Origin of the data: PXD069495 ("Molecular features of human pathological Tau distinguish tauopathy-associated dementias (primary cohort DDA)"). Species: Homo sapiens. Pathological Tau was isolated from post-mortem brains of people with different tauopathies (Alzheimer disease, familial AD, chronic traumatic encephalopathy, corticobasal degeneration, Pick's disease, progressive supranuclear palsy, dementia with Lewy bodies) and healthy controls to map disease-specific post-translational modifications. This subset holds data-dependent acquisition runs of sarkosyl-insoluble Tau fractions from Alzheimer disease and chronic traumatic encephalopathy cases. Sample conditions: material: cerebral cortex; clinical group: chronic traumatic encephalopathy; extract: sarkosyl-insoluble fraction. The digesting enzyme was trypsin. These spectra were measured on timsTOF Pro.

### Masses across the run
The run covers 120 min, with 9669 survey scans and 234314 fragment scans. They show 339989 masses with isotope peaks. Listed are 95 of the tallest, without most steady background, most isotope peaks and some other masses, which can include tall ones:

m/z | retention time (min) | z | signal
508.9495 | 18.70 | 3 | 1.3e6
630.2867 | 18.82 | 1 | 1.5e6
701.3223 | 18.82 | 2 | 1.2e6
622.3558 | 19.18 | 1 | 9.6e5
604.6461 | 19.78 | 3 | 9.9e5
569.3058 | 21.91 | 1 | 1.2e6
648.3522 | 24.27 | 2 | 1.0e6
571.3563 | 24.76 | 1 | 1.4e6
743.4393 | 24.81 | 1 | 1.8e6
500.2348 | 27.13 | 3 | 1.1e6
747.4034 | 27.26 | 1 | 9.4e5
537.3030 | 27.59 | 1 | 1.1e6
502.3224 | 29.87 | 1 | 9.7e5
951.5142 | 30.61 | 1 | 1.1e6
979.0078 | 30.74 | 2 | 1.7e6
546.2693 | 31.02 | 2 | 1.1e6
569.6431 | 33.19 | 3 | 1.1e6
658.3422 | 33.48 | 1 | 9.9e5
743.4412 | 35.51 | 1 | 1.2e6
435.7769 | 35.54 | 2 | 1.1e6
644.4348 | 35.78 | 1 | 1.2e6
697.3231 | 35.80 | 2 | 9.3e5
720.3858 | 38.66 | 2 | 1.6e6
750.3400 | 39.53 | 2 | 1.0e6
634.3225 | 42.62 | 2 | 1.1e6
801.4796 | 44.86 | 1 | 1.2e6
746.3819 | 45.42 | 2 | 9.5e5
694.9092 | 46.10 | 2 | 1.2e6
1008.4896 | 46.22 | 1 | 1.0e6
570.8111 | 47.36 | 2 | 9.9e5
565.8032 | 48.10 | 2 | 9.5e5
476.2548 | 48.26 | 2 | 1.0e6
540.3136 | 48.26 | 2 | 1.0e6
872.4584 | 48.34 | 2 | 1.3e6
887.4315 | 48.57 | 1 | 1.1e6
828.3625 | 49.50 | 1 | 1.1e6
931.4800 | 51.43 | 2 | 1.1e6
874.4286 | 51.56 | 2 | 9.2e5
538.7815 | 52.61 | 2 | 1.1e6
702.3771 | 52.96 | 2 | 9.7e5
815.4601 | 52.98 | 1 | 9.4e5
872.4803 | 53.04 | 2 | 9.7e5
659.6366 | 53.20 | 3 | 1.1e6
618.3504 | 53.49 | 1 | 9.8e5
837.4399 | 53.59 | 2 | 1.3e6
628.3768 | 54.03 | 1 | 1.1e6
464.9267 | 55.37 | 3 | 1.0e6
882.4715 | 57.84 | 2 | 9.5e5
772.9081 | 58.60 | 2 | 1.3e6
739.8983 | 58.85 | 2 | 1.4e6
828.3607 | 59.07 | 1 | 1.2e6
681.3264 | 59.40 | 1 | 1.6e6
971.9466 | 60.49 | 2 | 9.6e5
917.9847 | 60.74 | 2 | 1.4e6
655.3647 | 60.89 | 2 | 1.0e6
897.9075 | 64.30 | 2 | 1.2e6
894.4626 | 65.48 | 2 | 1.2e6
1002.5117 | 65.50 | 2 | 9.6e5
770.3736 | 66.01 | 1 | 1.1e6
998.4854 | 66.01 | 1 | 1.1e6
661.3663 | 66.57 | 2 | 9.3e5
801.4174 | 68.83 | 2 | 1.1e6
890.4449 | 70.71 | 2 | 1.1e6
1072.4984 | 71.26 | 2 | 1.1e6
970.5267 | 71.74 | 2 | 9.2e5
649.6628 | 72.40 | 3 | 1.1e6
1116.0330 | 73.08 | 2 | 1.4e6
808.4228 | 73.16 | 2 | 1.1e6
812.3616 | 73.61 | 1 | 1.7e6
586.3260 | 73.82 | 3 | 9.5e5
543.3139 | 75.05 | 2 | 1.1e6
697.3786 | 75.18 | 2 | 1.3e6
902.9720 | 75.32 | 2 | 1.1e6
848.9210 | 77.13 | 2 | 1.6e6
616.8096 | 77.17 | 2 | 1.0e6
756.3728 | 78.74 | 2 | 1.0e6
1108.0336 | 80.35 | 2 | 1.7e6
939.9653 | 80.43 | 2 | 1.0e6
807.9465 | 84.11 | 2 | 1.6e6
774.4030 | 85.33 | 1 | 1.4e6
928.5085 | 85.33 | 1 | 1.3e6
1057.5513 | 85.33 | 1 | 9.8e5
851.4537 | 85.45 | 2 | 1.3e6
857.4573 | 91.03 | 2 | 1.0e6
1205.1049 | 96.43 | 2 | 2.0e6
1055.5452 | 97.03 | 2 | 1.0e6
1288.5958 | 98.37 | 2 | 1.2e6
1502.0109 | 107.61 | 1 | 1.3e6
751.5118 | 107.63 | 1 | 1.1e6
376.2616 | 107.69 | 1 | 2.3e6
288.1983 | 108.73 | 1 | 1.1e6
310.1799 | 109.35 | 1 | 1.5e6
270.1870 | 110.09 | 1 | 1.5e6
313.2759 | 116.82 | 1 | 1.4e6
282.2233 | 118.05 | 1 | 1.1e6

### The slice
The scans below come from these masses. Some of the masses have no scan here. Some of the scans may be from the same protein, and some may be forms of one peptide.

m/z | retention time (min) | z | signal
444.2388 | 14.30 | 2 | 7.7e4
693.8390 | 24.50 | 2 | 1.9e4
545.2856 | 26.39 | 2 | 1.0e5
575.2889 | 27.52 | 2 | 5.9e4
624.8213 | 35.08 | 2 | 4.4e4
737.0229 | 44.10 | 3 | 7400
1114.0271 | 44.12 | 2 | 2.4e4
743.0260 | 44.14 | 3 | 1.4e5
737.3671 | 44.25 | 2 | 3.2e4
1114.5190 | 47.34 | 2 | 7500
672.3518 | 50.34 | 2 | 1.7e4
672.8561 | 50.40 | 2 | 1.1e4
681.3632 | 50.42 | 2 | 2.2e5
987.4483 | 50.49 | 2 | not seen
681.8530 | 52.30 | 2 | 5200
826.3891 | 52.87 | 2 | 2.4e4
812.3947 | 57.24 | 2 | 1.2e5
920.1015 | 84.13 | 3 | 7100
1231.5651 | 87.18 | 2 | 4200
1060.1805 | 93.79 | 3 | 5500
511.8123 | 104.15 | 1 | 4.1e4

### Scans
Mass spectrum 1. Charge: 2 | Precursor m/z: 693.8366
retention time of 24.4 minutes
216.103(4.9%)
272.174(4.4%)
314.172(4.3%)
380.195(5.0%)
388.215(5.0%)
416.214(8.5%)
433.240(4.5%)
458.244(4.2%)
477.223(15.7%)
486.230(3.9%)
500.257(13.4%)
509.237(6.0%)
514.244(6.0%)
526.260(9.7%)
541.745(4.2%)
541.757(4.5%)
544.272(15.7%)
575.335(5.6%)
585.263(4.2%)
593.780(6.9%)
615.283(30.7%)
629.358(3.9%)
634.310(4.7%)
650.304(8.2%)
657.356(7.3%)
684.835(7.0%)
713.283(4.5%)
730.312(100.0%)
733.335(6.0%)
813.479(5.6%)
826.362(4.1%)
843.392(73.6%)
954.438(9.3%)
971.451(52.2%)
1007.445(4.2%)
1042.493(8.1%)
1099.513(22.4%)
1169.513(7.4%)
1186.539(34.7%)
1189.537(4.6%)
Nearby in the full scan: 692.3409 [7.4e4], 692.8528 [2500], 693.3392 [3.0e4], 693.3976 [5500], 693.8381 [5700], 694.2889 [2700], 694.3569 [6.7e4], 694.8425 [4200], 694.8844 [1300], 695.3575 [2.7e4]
Peak identities:
* 272.174 = y2
* 500.257 = y4
* 615.283 = y5
* 730.312 = y6
* 843.392 = y7
* 971.451 = y8
* 486.230 = y8++
* 1042.493 = y9
* 1099.513 = y10
* 1186.539 = y11
* 593.780 = y11++
* 416.214 = b5
* 544.272 = b6
* 657.356 = b7
* 713.283 = y6-NH3
* 826.362 = y7-NH3
* 954.438 = y8-NH3
* 477.223 = y8-H2O++
* 541.745 = y10-NH3++
* 1169.513 = y11-NH3
* 585.263 = y11-NH3++
* 526.260 = b6-H2O
* 388.215 = a5
* 629.358 = a7
* 684.835 = prec-H2O++
Proposed peptides:
1. SLSGAQIDDNNPR (99%)

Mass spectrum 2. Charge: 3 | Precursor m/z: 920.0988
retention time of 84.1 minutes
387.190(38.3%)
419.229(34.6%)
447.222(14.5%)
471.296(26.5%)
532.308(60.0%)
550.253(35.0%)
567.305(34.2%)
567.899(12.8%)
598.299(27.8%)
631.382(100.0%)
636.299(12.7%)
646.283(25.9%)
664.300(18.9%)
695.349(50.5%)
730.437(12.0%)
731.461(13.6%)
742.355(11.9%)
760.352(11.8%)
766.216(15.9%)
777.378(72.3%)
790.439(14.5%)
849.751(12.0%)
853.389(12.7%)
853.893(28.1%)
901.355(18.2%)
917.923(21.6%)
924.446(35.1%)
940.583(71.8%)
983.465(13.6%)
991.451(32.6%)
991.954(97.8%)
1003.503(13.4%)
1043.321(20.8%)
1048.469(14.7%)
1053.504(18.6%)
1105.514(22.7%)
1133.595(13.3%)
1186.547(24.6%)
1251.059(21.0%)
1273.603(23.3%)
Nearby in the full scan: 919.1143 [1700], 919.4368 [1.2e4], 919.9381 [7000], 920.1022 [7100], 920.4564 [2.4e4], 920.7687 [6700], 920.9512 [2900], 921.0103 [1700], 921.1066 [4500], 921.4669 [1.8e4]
Peak identities:
* 419.229 = y4
* 532.308 = y5
* 631.382 = y6
* 730.437 = y7
* 940.583 = y9
* 853.389 = y16++
* 917.923 = y17++
* 991.451 = y18++
* 1186.547 = y21++
* 1251.059 = y22++
* 387.190 = b4
* 550.253 = b5
* 664.300 = b6
* 777.378 = b7
* 924.446 = b8
* 1053.504 = b9
* 742.355 = y14-H2O++
* 646.283 = b6-H2O
* 760.352 = b7-NH3
* 901.355 = b16-NH3++
* 636.299 = a6
* 447.222 = internal IFEG
Proposed peptides:
1. SAVEYNIFEGM[Oxidation]EC[Trioxidation]HGSPLVVISQGK (80%)
2. other (20%)

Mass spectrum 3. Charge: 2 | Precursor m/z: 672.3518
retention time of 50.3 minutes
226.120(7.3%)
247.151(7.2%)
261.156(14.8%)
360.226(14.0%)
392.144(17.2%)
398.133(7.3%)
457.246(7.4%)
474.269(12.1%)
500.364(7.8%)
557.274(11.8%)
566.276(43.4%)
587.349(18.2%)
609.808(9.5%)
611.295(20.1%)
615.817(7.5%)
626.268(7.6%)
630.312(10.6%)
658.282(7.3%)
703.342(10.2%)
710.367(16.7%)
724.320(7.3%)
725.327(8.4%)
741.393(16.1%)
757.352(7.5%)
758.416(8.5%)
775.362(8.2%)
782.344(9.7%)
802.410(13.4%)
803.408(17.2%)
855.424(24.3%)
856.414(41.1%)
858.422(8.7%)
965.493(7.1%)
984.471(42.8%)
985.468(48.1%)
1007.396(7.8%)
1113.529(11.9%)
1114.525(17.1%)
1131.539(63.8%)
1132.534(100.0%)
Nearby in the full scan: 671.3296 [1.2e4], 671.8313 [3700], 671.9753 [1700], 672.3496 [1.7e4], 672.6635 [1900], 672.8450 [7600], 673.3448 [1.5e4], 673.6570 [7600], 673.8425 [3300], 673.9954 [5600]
Peak identities:
* 261.156 = y2
* 474.269 = y4
* 587.349 = y5
* 758.416 = y7
* 855.424 = y8
* 1131.539 = y10
* 566.276 = y10++
* 615.817 = y11++
* 360.226 = b3
* 757.352 = b7
* 984.471 = b9
* 457.246 = y4-NH3
* 741.393 = y7-NH3
* 1113.529 = y10-H2O
* 1114.525 = y10-NH3
* 557.274 = y10-H2O++
* 398.133 = internal ED[Dehydrated]GN
* 985.468 = b9 isotope
Proposed peptides:
1. IVFED[Dehydrated]GNINVNK (85%)
2. other (15%)

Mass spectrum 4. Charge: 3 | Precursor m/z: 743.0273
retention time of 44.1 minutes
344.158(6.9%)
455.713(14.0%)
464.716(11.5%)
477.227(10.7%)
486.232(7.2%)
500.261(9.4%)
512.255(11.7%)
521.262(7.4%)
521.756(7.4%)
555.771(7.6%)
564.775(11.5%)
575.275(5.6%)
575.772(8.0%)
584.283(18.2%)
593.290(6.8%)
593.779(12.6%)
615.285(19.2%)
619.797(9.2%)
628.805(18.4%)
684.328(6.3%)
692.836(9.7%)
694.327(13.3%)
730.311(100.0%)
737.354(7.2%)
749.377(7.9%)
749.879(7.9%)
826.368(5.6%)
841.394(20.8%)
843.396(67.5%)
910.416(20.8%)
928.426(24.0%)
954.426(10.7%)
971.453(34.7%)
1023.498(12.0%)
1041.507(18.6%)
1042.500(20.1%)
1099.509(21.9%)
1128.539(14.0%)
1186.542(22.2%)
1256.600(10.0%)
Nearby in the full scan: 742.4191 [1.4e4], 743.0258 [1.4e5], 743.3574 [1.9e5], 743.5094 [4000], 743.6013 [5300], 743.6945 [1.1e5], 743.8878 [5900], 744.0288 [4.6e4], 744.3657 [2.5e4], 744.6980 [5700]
Against scan 1, this peptide measures about 840.40 Da heavier. Recurring here: scan 1's y6, y7, y8, y8++, y9, y10, y11 and y11++. Moved by the same mass: scan 1's b5 to 1256.600 (b12 here).
Peak identities:
* 500.261 = y4
* 615.285 = y5
* 730.311 = y6
* 843.396 = y7
* 971.453 = y8
* 486.232 = y8++
* 1042.500 = y9
* 521.756 = y9++
* 1099.509 = y10
* 1186.542 = y11
* 593.779 = y11++
* 694.327 = b6
* 841.394 = b7
* 928.426 = b8
* 464.716 = b8++
* 1041.507 = b9
* 521.262 = b9++
* 1128.539 = b10
* 564.775 = b10++
* 593.290 = b11++
* 1256.600 = b12
* 628.805 = b12++
* 692.836 = b13++
* 749.377 = b14++
* 826.368 = y7-NH3
* 954.426 = y8-NH3
* 477.227 = y8-H2O++
* 910.416 = b8-H2O
* 455.713 = b8-H2O++
* 1023.498 = b9-H2O
* 512.255 = b9-H2O++
* 555.771 = b10-H2O++
* 584.283 = b11-H2O++
* 619.797 = b12-H2O++
* 684.328 = b13-NH3++
* 737.354 = prec-NH3+++
* 344.158 = internal SGAQ
* 749.879 = b14++ isotope
Proposed peptides:
1. NLHQSNFSLSGAQIDDNNPR (99%)

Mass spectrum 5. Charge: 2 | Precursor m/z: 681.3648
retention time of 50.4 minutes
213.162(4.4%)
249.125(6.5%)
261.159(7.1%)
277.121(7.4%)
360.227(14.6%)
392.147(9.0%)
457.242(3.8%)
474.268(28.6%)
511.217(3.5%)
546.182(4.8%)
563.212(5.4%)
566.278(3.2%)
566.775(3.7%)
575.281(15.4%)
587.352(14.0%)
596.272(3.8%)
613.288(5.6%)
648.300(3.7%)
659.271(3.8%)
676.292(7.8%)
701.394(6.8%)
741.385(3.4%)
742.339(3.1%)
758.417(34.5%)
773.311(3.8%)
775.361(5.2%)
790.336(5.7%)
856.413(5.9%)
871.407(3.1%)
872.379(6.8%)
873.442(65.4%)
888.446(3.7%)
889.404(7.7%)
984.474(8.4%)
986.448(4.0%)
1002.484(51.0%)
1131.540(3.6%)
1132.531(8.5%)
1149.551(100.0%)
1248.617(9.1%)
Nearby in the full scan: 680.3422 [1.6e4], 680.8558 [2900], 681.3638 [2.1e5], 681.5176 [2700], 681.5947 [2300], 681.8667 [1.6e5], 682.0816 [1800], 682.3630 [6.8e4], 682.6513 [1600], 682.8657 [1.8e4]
Compared with scan 3, the neutral mass is about 18.03 Da heavier. The peaks in common include that scan's b3, y2, y4, y5 and y7. Shifted by that mass, divided by the ion's charge: that scan's b7 to 775.361, b9 to 1002.484, y8 to 873.442, y10 to 1149.551, y10++ to 575.281.
Peak identities:
* 261.159 = y2
* 474.268 = y4
* 587.352 = y5
* 701.394 = y6
* 758.417 = y7
* 873.442 = y8
* 1149.551 = y10
* 575.281 = y10++
* 1248.617 = y11
* 213.162 = b2
* 360.227 = b3
* 775.361 = b7
* 888.446 = b8
* 1002.484 = b9
* 457.242 = y4-NH3
* 741.385 = y7-NH3
* 856.413 = y8-NH3
* 1131.540 = y10-H2O
* 1132.531 = y10-NH3
* 566.278 = y10-H2O++
* 566.775 = y10-NH3++
* 984.474 = b9-H2O
* 249.125 = internal FE-CO
* 277.121 = internal FE
* 392.147 = internal FED
Proposed peptides:
1. IVFEDGNINVNK (99%)

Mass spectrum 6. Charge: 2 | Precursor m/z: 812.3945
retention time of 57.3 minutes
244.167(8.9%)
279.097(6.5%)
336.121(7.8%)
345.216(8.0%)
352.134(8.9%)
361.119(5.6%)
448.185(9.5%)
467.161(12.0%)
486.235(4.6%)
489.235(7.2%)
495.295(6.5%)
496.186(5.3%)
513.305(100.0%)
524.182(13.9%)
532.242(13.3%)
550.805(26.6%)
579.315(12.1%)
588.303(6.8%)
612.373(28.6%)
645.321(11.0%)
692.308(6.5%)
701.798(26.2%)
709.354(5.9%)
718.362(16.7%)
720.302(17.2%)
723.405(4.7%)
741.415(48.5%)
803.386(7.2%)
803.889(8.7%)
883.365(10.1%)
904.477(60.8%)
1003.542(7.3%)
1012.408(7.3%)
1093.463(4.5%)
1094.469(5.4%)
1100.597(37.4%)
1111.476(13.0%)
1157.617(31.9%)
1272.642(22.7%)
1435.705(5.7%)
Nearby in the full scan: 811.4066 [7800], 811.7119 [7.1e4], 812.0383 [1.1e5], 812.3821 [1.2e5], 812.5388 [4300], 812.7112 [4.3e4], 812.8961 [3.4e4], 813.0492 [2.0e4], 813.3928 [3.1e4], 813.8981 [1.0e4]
Peak identities:
* 244.167 = y2
* 345.216 = y3
* 513.305 = y5
* 612.373 = y6
* 741.415 = y7
* 904.477 = y8
* 1003.542 = y9
* 1100.597 = y10
* 550.805 = y10++
* 1157.617 = y11
* 579.315 = y11++
* 1272.642 = y12
* 1435.705 = y13
* 718.362 = y13++
* 352.134 = b3
* 467.161 = b4
* 524.182 = b5
* 720.302 = b7
* 883.365 = b8
* 1012.408 = b9
* 1111.476 = b10
* 495.295 = y5-H2O
* 723.405 = y7-H2O
* 709.354 = y13-H2O++
* 1093.463 = b10-H2O
* 496.186 = a5
* 692.308 = a7
* 803.386 = prec-H2O++
* 803.889 = prec-NH3++
* 279.097 = internal YD
* 336.121 = internal YDG
* 489.235 = internal PVYE
* 588.303 = internal PVYEV
* 1094.469 = b10-H2O isotope
Proposed peptides:
1. GMYDGPVYEVPATPK (99%)

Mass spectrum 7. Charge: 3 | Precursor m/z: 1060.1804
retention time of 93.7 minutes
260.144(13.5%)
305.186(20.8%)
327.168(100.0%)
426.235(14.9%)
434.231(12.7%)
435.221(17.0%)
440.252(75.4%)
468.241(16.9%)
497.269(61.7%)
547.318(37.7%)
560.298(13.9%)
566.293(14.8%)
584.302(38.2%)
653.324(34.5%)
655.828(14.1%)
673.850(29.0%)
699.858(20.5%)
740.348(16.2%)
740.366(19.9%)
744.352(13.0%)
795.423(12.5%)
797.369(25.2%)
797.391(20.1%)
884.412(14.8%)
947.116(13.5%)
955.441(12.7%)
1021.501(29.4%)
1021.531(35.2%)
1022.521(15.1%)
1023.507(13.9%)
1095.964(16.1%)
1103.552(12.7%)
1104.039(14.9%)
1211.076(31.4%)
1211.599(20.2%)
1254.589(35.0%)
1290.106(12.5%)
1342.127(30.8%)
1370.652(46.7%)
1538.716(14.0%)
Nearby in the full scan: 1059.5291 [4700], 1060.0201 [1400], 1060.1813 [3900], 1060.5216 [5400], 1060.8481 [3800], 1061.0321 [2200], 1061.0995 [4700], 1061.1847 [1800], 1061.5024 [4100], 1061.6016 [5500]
Peak identities:
* 305.186 = y3
* 434.231 = y4
* 547.318 = y5
* 795.423 = y7
* 1021.531 = y9
* 1538.716 = y13
* 1103.552 = y20++
* 1211.076 = y23++
* 1254.589 = y24++
* 327.168 = b4
* 440.252 = b5
* 497.269 = b6
* 584.302 = b7
* 566.293 = b7-H2O
* 653.324 = b8-H2O
* 740.366 = b9-H2O
* 797.369 = b10-H2O
* 884.412 = b11-H2O
* 955.441 = b12-H2O
Proposed peptides:
1. [Acetyl]-AAAALGSSSGSASPAVAELC[Propionamide]QNTPETFLEASK (90%)

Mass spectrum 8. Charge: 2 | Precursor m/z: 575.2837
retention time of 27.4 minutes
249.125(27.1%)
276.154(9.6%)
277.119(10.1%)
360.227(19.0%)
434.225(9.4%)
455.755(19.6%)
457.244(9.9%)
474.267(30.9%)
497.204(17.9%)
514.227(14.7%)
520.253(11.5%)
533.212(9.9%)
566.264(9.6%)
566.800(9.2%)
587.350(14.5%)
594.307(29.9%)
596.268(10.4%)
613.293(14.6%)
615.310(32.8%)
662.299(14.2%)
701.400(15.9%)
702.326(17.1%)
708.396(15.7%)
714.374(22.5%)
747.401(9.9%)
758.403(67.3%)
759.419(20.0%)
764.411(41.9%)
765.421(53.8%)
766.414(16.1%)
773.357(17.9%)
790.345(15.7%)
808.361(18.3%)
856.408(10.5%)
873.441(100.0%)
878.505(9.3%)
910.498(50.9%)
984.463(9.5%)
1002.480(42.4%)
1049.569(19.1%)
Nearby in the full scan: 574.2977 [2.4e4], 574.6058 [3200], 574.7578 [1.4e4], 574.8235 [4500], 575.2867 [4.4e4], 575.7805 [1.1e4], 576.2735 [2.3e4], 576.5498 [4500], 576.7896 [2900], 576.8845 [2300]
Relative to scan 5, the neutral mass is about 212.16 Da lighter. The peaks in common include scan 5's y4, y5, y6, y7 and y8.
Peak identities:
* 360.227 = y3
* 474.267 = y4
* 587.350 = y5
* 701.400 = y6
* 758.403 = y7
* 873.441 = y8
* 1002.480 = y9
* 277.119 = b2
* 790.345 = b7
* 457.244 = y4-NH3
* 856.408 = y8-NH3
* 984.463 = y9-H2O
* 249.125 = a2
Proposed peptides:
1. FEDGNINVNK (99%)

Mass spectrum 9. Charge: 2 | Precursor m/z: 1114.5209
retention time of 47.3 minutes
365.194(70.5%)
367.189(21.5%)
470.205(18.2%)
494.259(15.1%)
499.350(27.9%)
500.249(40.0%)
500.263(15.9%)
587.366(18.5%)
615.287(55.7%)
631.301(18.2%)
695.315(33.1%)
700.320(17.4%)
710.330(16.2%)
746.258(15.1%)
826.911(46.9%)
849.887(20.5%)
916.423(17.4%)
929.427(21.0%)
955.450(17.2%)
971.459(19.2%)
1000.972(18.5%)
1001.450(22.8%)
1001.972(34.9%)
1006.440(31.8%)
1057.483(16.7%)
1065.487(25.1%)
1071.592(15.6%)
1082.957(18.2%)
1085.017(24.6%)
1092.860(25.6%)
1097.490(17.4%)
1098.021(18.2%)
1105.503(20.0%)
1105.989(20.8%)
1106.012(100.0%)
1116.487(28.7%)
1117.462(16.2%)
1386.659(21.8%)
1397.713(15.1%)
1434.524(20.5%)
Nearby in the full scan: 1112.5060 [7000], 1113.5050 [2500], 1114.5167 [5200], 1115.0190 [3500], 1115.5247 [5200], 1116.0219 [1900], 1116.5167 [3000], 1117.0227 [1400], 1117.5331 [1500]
Compared with scan 4, this peptide measures about 0.97 Da heavier. Shared peaks include scan 4's y4, y5 and y8.
Peak identities:
* 500.263 = y4
* 615.287 = y5
* 971.459 = y8
* 1386.659 = y13
* 1000.972 = y18++
* 1057.483 = y19++
* 365.194 = b3
* 695.315 = b6
* 929.427 = b8
* 1105.503 = prec-H2O++
* 1106.012 = prec-NH3++
Proposed peptides:
1. NLHQSN[Deamidated]FSLSGAQIDDNNPR (70%)
2. NLHQ[Deamidated]SNFSLSGAQIDDNNPR (15%)
The site of the modification is ambiguous.

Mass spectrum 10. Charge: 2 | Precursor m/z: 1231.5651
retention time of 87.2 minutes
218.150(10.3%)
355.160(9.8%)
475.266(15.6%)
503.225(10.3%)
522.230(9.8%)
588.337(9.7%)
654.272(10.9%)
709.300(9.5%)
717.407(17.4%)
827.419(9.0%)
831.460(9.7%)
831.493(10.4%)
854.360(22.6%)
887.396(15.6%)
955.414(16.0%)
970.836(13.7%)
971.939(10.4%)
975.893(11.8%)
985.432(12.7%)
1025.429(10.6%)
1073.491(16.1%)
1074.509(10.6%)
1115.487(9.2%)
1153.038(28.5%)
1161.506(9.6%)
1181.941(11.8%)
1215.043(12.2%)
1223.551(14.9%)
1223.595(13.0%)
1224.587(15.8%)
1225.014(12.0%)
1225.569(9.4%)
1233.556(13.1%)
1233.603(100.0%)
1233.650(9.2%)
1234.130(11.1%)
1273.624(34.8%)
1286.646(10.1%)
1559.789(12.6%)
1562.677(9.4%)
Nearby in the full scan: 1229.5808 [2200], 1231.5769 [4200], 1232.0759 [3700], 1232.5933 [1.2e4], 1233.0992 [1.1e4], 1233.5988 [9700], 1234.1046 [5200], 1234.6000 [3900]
Peak identities:
* 218.150 = y2
* 475.266 = y4
* 1273.624 = y11
* 1073.491 = y19++
* 854.360 = b9
* 955.414 = b10
* 503.225 = b6-H2O
Proposed peptides:
1. ASASGFADFTSFGNEEQQLAWAK (90%)

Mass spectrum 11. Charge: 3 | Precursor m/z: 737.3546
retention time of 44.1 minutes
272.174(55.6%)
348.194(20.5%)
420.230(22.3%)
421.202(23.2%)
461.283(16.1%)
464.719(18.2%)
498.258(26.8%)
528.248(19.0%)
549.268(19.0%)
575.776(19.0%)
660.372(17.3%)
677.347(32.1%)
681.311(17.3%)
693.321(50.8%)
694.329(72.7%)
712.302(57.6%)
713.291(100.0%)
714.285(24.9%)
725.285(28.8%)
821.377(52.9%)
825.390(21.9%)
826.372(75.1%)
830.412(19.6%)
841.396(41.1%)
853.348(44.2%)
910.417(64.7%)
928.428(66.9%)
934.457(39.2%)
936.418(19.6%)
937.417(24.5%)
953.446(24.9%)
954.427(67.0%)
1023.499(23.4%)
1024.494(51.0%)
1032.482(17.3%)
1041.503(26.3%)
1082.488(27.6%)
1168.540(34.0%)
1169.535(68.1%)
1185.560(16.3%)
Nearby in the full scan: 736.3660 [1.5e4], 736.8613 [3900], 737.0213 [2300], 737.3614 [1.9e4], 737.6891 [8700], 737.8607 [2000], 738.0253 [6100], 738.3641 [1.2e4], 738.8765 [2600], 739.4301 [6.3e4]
Peak identities:
* 272.174 = y2
* 713.291 = y6
* 826.372 = y7
* 954.427 = y8
* 1082.488 = y10
* 1169.535 = y11
* 694.329 = b6
* 841.396 = b7
* 421.202 = b7++
* 928.428 = b8
* 464.719 = b8++
* 1041.503 = b9
* 1185.560 = b11
* 936.418 = y8-H2O
* 910.417 = b8-H2O
* 1023.499 = b9-H2O
* 1024.494 = b9-NH3
* 1168.540 = b11-NH3
* 348.194 = internal FSL
Proposed peptides:
1. NLHQSNFSLSGAQIDDNN[Ammonia-loss]PR (35%)
2. NLHQSNFSLSGAQIDDN[Ammonia-loss]NPR (35%)
3. other (30%)
The site of the modification is ambiguous.

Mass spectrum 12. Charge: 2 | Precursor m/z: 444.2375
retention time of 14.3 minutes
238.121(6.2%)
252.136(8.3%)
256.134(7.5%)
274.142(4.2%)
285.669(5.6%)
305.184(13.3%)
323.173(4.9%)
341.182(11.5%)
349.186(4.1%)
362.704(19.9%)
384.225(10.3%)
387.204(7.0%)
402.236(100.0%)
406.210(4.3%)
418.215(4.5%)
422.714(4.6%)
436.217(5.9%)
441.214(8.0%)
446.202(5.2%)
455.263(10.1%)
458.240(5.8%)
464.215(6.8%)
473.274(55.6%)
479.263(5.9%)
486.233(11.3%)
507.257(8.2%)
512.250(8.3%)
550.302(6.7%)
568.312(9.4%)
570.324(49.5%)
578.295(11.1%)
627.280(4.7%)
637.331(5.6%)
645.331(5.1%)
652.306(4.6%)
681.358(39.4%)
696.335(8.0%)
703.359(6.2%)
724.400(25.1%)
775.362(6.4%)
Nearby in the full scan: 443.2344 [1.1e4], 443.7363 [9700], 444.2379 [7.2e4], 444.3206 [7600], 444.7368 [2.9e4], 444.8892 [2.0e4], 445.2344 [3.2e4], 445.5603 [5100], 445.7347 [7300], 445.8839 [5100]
Peak identities:
* 305.184 = y3
* 402.236 = y4
* 473.274 = y5
* 570.324 = y6
* 285.669 = y6++
* 724.400 = y8
* 362.704 = y8++
* 486.233 = b5
* 384.225 = y4-H2O
* 455.263 = y5-H2O
* 652.306 = b7-H2O
* 458.240 = a5
* 252.136 = internal AT[Dehydrated]P
* 323.173 = internal AT[Dehydrated]PA
* 349.186 = internal T[Dehydrated]PAP
Proposed peptides:
1. YAT[Dehydrated]PAPSAK (90%)

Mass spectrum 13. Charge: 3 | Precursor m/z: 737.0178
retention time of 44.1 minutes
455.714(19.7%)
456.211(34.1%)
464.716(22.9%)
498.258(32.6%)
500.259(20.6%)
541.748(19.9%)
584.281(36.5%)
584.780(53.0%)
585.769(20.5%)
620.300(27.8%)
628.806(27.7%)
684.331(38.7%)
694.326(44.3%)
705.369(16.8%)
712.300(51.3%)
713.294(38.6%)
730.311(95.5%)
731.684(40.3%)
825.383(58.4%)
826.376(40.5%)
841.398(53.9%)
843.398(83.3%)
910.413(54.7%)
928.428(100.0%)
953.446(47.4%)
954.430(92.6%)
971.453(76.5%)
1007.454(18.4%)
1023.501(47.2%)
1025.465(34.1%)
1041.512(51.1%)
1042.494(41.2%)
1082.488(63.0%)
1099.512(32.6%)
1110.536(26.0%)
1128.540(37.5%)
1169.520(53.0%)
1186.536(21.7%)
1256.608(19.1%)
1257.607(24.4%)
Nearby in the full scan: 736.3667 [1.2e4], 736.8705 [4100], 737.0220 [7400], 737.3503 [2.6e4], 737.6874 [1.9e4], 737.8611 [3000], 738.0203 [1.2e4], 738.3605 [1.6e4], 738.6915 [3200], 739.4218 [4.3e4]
Peak identities:
* 500.259 = y4
* 730.311 = y6
* 843.398 = y7
* 971.453 = y8
* 1042.494 = y9
* 1099.512 = y10
* 694.326 = b6
* 841.398 = b7
* 928.428 = b8
* 464.716 = b8++
* 1041.512 = b9
* 1110.536 = b10
* 584.281 = b11++
* 712.300 = y6-H2O
* 825.383 = y7-H2O
* 826.376 = y7-NH3
* 953.446 = y8-H2O
* 954.430 = y8-NH3
* 1025.465 = y9-NH3
* 1082.488 = y10-NH3
* 541.748 = y10-NH3++
* 910.413 = b8-H2O
* 455.714 = b8-H2O++
* 1023.501 = b9-H2O
Proposed peptides:
1. NLHQSNFSLS[Dehydrated]GAQIDDNNPR (45%)
2. NLHQSNFS[Dehydrated]LSGAQIDDNNPR (40%)
3. other (15%)
The site of the modification is ambiguous.

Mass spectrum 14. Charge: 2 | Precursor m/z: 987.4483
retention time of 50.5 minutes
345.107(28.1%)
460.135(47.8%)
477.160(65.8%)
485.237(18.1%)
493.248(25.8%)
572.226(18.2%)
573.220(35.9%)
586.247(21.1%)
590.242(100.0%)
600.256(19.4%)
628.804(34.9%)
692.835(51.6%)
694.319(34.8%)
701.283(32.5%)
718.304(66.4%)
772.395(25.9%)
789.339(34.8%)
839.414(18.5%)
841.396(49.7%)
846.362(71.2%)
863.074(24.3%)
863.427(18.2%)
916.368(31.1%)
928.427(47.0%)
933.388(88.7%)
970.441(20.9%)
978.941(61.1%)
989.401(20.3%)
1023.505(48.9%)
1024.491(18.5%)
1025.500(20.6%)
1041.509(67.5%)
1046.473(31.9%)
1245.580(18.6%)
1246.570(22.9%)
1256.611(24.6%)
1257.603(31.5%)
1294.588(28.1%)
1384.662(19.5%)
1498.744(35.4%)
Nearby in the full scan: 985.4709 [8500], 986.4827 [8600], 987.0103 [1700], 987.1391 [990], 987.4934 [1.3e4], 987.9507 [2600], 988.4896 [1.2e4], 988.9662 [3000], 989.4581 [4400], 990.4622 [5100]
Against scan 4, the neutral mass is about 253.18 Da lighter. Recurring here: that scan's b6, b7, b8, b9, b12, b12++ and b13++. Shifted by that mass: that scan's y9 to 789.339 (y7 here).
Peak identities:
* 477.160 = y4
* 590.242 = y5
* 718.304 = y6
* 789.339 = y7
* 846.362 = y8
* 933.388 = y9
* 1046.473 = y10
* 493.248 = b4
* 694.319 = b6
* 841.396 = b7
* 928.427 = b8
* 1041.509 = b9
* 1256.611 = b12
* 628.804 = b12++
* 1384.662 = b13
* 692.835 = b13++
* 345.107 = y3-NH3
* 460.135 = y4-NH3
* 572.226 = y5-H2O
* 573.220 = y5-NH3
* 701.283 = y6-NH3
* 916.368 = y9-NH3
* 1023.505 = b9-H2O
* 1024.491 = b9-NH3
* 978.941 = prec-NH3++
* 1025.500 = b9-NH3 isotope
Proposed peptides:
1. NLHQSNFSLSGAQIDDNN (99%)

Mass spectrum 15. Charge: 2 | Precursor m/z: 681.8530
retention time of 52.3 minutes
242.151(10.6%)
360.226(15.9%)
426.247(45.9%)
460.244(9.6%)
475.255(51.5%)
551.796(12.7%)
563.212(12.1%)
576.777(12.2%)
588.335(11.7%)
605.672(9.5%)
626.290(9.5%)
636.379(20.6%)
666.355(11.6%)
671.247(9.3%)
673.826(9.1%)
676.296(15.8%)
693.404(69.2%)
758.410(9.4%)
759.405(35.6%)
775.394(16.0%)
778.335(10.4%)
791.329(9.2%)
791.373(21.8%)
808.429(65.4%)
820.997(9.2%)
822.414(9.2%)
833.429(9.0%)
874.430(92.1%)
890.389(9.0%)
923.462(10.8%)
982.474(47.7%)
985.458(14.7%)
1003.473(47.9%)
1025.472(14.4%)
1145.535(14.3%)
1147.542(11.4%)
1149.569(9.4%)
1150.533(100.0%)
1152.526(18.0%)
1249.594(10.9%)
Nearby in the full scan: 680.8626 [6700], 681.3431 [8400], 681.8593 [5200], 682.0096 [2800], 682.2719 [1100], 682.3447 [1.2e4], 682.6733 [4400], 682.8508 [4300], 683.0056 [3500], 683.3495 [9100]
Relative to scan 5, the neutral mass is about 0.98 Da heavier. Recurring here: scan 5's b3. Moved by the same mass: scan 5's b9 to 1003.473, y4 to 475.255, y5 to 588.335, y7 to 759.405, y8 to 874.430.
Peak identities:
* 475.255 = y4
* 588.335 = y5
* 759.405 = y7
* 874.430 = y8
* 1150.533 = y10
* 1249.594 = y11
* 360.226 = b3
* 1003.473 = b9
* 985.458 = b9-H2O
Proposed peptides:
1. IVFEDGNIN[Deamidated]VNK (55%)
2. IVFEDGNINVN[Deamidated]K (40%)
The site of the modification is ambiguous.

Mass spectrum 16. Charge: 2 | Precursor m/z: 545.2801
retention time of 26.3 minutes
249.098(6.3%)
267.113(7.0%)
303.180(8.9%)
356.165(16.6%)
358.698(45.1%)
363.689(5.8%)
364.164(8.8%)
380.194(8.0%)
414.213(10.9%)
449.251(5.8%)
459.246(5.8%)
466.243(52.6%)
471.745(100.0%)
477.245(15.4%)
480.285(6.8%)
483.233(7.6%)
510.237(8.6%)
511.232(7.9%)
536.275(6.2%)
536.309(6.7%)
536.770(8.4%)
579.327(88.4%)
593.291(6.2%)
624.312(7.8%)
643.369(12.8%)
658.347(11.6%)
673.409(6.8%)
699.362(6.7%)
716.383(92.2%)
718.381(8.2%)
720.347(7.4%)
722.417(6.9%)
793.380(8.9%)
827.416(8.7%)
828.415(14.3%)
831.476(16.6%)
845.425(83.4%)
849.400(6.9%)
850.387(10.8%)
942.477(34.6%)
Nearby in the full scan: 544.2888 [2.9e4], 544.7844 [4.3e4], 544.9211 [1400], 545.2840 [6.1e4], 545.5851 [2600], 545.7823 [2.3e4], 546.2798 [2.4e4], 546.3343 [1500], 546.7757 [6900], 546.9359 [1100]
Peak identities:
* 303.180 = y2
* 466.243 = y3
* 579.327 = y4
* 716.383 = y5
* 358.698 = y5++
* 845.425 = y6
* 942.477 = y7
* 471.745 = y7++
* 511.232 = b4
* 624.312 = b5
* 699.362 = y5-NH3
* 827.416 = y6-H2O
* 828.415 = y6-NH3
* 414.213 = y6-H2O++
* 356.165 = b3-H2O
* 483.233 = a4
* 536.275 = prec-H2O++
* 536.770 = prec-NH3++
* 364.164 = internal PEH
* 380.194 = internal EHL
* 477.245 = internal PEHL
Proposed peptides:
1. FPEHLYQR (99%)

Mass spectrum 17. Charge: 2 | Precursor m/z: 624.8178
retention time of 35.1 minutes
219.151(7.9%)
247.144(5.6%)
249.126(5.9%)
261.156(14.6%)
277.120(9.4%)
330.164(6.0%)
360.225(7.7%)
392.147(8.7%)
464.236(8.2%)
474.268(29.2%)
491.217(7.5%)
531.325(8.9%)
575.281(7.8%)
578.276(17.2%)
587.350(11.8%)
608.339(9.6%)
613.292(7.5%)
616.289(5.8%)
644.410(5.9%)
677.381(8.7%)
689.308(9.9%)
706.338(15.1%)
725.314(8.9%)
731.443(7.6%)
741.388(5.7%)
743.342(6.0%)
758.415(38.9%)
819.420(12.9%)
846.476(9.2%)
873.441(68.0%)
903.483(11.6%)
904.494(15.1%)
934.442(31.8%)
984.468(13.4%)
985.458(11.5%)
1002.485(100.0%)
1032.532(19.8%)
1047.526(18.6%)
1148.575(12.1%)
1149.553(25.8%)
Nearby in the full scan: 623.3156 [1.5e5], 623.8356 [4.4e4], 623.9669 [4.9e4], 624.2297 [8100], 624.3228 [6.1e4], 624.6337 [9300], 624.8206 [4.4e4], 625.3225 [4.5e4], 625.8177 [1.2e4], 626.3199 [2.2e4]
Compared with scan 8, this peptide measures about 99.07 Da heavier. Recurring here: that scan's y3, y4, y5, y7, y8 and y9.
Peak identities:
* 261.156 = y2
* 360.225 = y3
* 474.268 = y4
* 587.350 = y5
* 758.415 = y7
* 873.441 = y8
* 1002.485 = y9
* 1149.553 = y10
* 575.281 = y10++
* 247.144 = b2
* 491.217 = b4
* 741.388 = y7-NH3
* 984.468 = y9-H2O
* 985.458 = y9-NH3
* 219.151 = a2
* 249.126 = internal FE-CO
* 277.120 = internal FE
* 392.147 = internal FED
Proposed peptides:
1. VFEDGNINVNK (99%)

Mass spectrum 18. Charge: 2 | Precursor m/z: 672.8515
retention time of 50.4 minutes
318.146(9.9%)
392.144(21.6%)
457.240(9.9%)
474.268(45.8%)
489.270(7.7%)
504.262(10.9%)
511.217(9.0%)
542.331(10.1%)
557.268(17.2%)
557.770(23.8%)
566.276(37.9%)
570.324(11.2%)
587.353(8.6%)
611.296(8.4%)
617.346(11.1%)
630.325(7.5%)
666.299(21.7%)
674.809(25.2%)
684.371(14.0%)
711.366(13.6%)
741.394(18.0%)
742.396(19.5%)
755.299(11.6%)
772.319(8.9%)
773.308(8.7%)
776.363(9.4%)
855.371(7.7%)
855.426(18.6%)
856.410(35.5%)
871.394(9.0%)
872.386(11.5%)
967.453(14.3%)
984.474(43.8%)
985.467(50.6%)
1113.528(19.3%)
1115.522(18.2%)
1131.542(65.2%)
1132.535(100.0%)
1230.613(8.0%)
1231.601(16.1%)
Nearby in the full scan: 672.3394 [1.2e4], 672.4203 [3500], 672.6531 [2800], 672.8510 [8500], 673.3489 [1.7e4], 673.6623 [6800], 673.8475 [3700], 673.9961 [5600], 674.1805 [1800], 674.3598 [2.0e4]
Peak identities: no assignments
Proposed peptides: not identified

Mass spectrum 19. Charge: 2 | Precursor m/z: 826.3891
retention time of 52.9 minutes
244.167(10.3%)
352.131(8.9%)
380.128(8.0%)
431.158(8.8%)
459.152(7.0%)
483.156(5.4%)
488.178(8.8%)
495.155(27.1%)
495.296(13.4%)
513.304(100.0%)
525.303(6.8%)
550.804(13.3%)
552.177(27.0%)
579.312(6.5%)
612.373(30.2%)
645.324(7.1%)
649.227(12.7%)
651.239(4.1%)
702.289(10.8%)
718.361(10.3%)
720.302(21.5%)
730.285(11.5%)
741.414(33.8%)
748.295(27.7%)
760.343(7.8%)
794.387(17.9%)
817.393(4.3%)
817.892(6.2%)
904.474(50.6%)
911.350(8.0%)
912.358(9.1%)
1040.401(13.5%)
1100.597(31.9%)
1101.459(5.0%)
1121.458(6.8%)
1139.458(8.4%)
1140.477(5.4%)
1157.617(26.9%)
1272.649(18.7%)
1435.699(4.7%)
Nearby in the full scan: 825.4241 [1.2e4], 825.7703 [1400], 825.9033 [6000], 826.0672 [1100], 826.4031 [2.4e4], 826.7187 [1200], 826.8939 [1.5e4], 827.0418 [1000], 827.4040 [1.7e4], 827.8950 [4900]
Relative to scan 6, this peptide measures about 27.99 Da heavier. Shared peaks include that scan's y8, y10, y10++, y11, y11++, y12, y13 and y13++. Moved by the same mass: scan 6's b3 to 380.128, b4 to 495.155, b5 to 552.177, b7 to 748.295, b8 to 911.350.
Peak identities:
* 244.167 = y2
* 513.304 = y5
* 612.373 = y6
* 741.414 = y7
* 904.474 = y8
* 1100.597 = y10
* 550.804 = y10++
* 1157.617 = y11
* 579.312 = y11++
* 1272.649 = y12
* 1435.699 = y13
* 718.361 = y13++
* 380.128 = b3
* 495.155 = b4
* 552.177 = b5
* 649.227 = b6
* 748.295 = b7
* 911.350 = b8
* 1040.401 = b9
* 1139.458 = b10
* 495.296 = y5-H2O
* 730.285 = b7-H2O
* 1121.458 = b10-H2O
* 352.131 = a3
* 720.302 = a7
* 817.393 = prec-H2O++
* 817.892 = prec-H2O++ isotope
* 912.358 = b8 isotope
Proposed peptides:
1. [Formyl]-GMYDGPVYEVPATPK (90%)

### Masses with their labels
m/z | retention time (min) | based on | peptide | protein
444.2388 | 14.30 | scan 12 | YAT[Dehydrated]PAPSAK | CRMP1
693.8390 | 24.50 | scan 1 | SLSGAQIDDNNPR | CRMP1
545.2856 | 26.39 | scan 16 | FPEHLYQR | CRMP1
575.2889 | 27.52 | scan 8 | FEDGNINVNK | CRMP1
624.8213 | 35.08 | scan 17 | VFEDGNINVNK | CRMP1
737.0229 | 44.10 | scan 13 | NLHQSNFSLS[Dehydrated]GAQIDDNNPR (site uncertain) | CRMP1
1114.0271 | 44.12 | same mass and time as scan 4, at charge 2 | NLHQSNFSLSGAQIDDNNPR | CRMP1
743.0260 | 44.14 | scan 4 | NLHQSNFSLSGAQIDDNNPR | CRMP1
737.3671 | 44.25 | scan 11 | NLHQSNFSLSGAQIDDNN[Ammonia-loss]PR (only a guess) | CRMP1, if the peptide is right
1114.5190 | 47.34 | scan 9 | NLHQSN[Deamidated]FSLSGAQIDDNNPR (site uncertain) | CRMP1
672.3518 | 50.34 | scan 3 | IVFED[Dehydrated]GNINVNK | CRMP1
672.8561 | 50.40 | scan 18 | unknown | -
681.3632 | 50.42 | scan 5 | IVFEDGNINVNK | CRMP1
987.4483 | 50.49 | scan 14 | NLHQSNFSLSGAQIDDNN | CRMP1
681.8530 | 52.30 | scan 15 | IVFEDGNIN[Deamidated]VNK (site uncertain) | CRMP1
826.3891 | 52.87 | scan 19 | [Formyl]-GMYDGPVYEVPATPK | CRMP1
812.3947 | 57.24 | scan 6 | GMYDGPVYEVPATPK | CRMP1
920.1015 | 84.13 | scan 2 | SAVEYNIFEGM[Oxidation]EC[Trioxidation]HGSPLVVISQGK (uncertain) | CRMP1, if the peptide is right
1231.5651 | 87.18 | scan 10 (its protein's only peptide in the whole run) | ASASGFADFTSFGNEEQQLAWAK | EPS15L1 (rests on one peptide)
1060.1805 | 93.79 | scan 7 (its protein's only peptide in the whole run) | [Acetyl]-AAAALGSSSGSASPAVAELC[Propionamide]QNTPETFLEASK | NGLY1 (rests on one peptide)
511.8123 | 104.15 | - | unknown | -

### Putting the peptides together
- Scans 1, 3, 4, 5, 6, 8, 9, 12, 13, 14, 15, 16, 17 and 19: 9 peptides of Dihydropyrimidinase-related protein 1 (CRMP1, Q14194). These scans cover residues 452-463, 474-481, 497-520 and 533-552 of its 572 residues. Scans 2 and 11 may belong here too.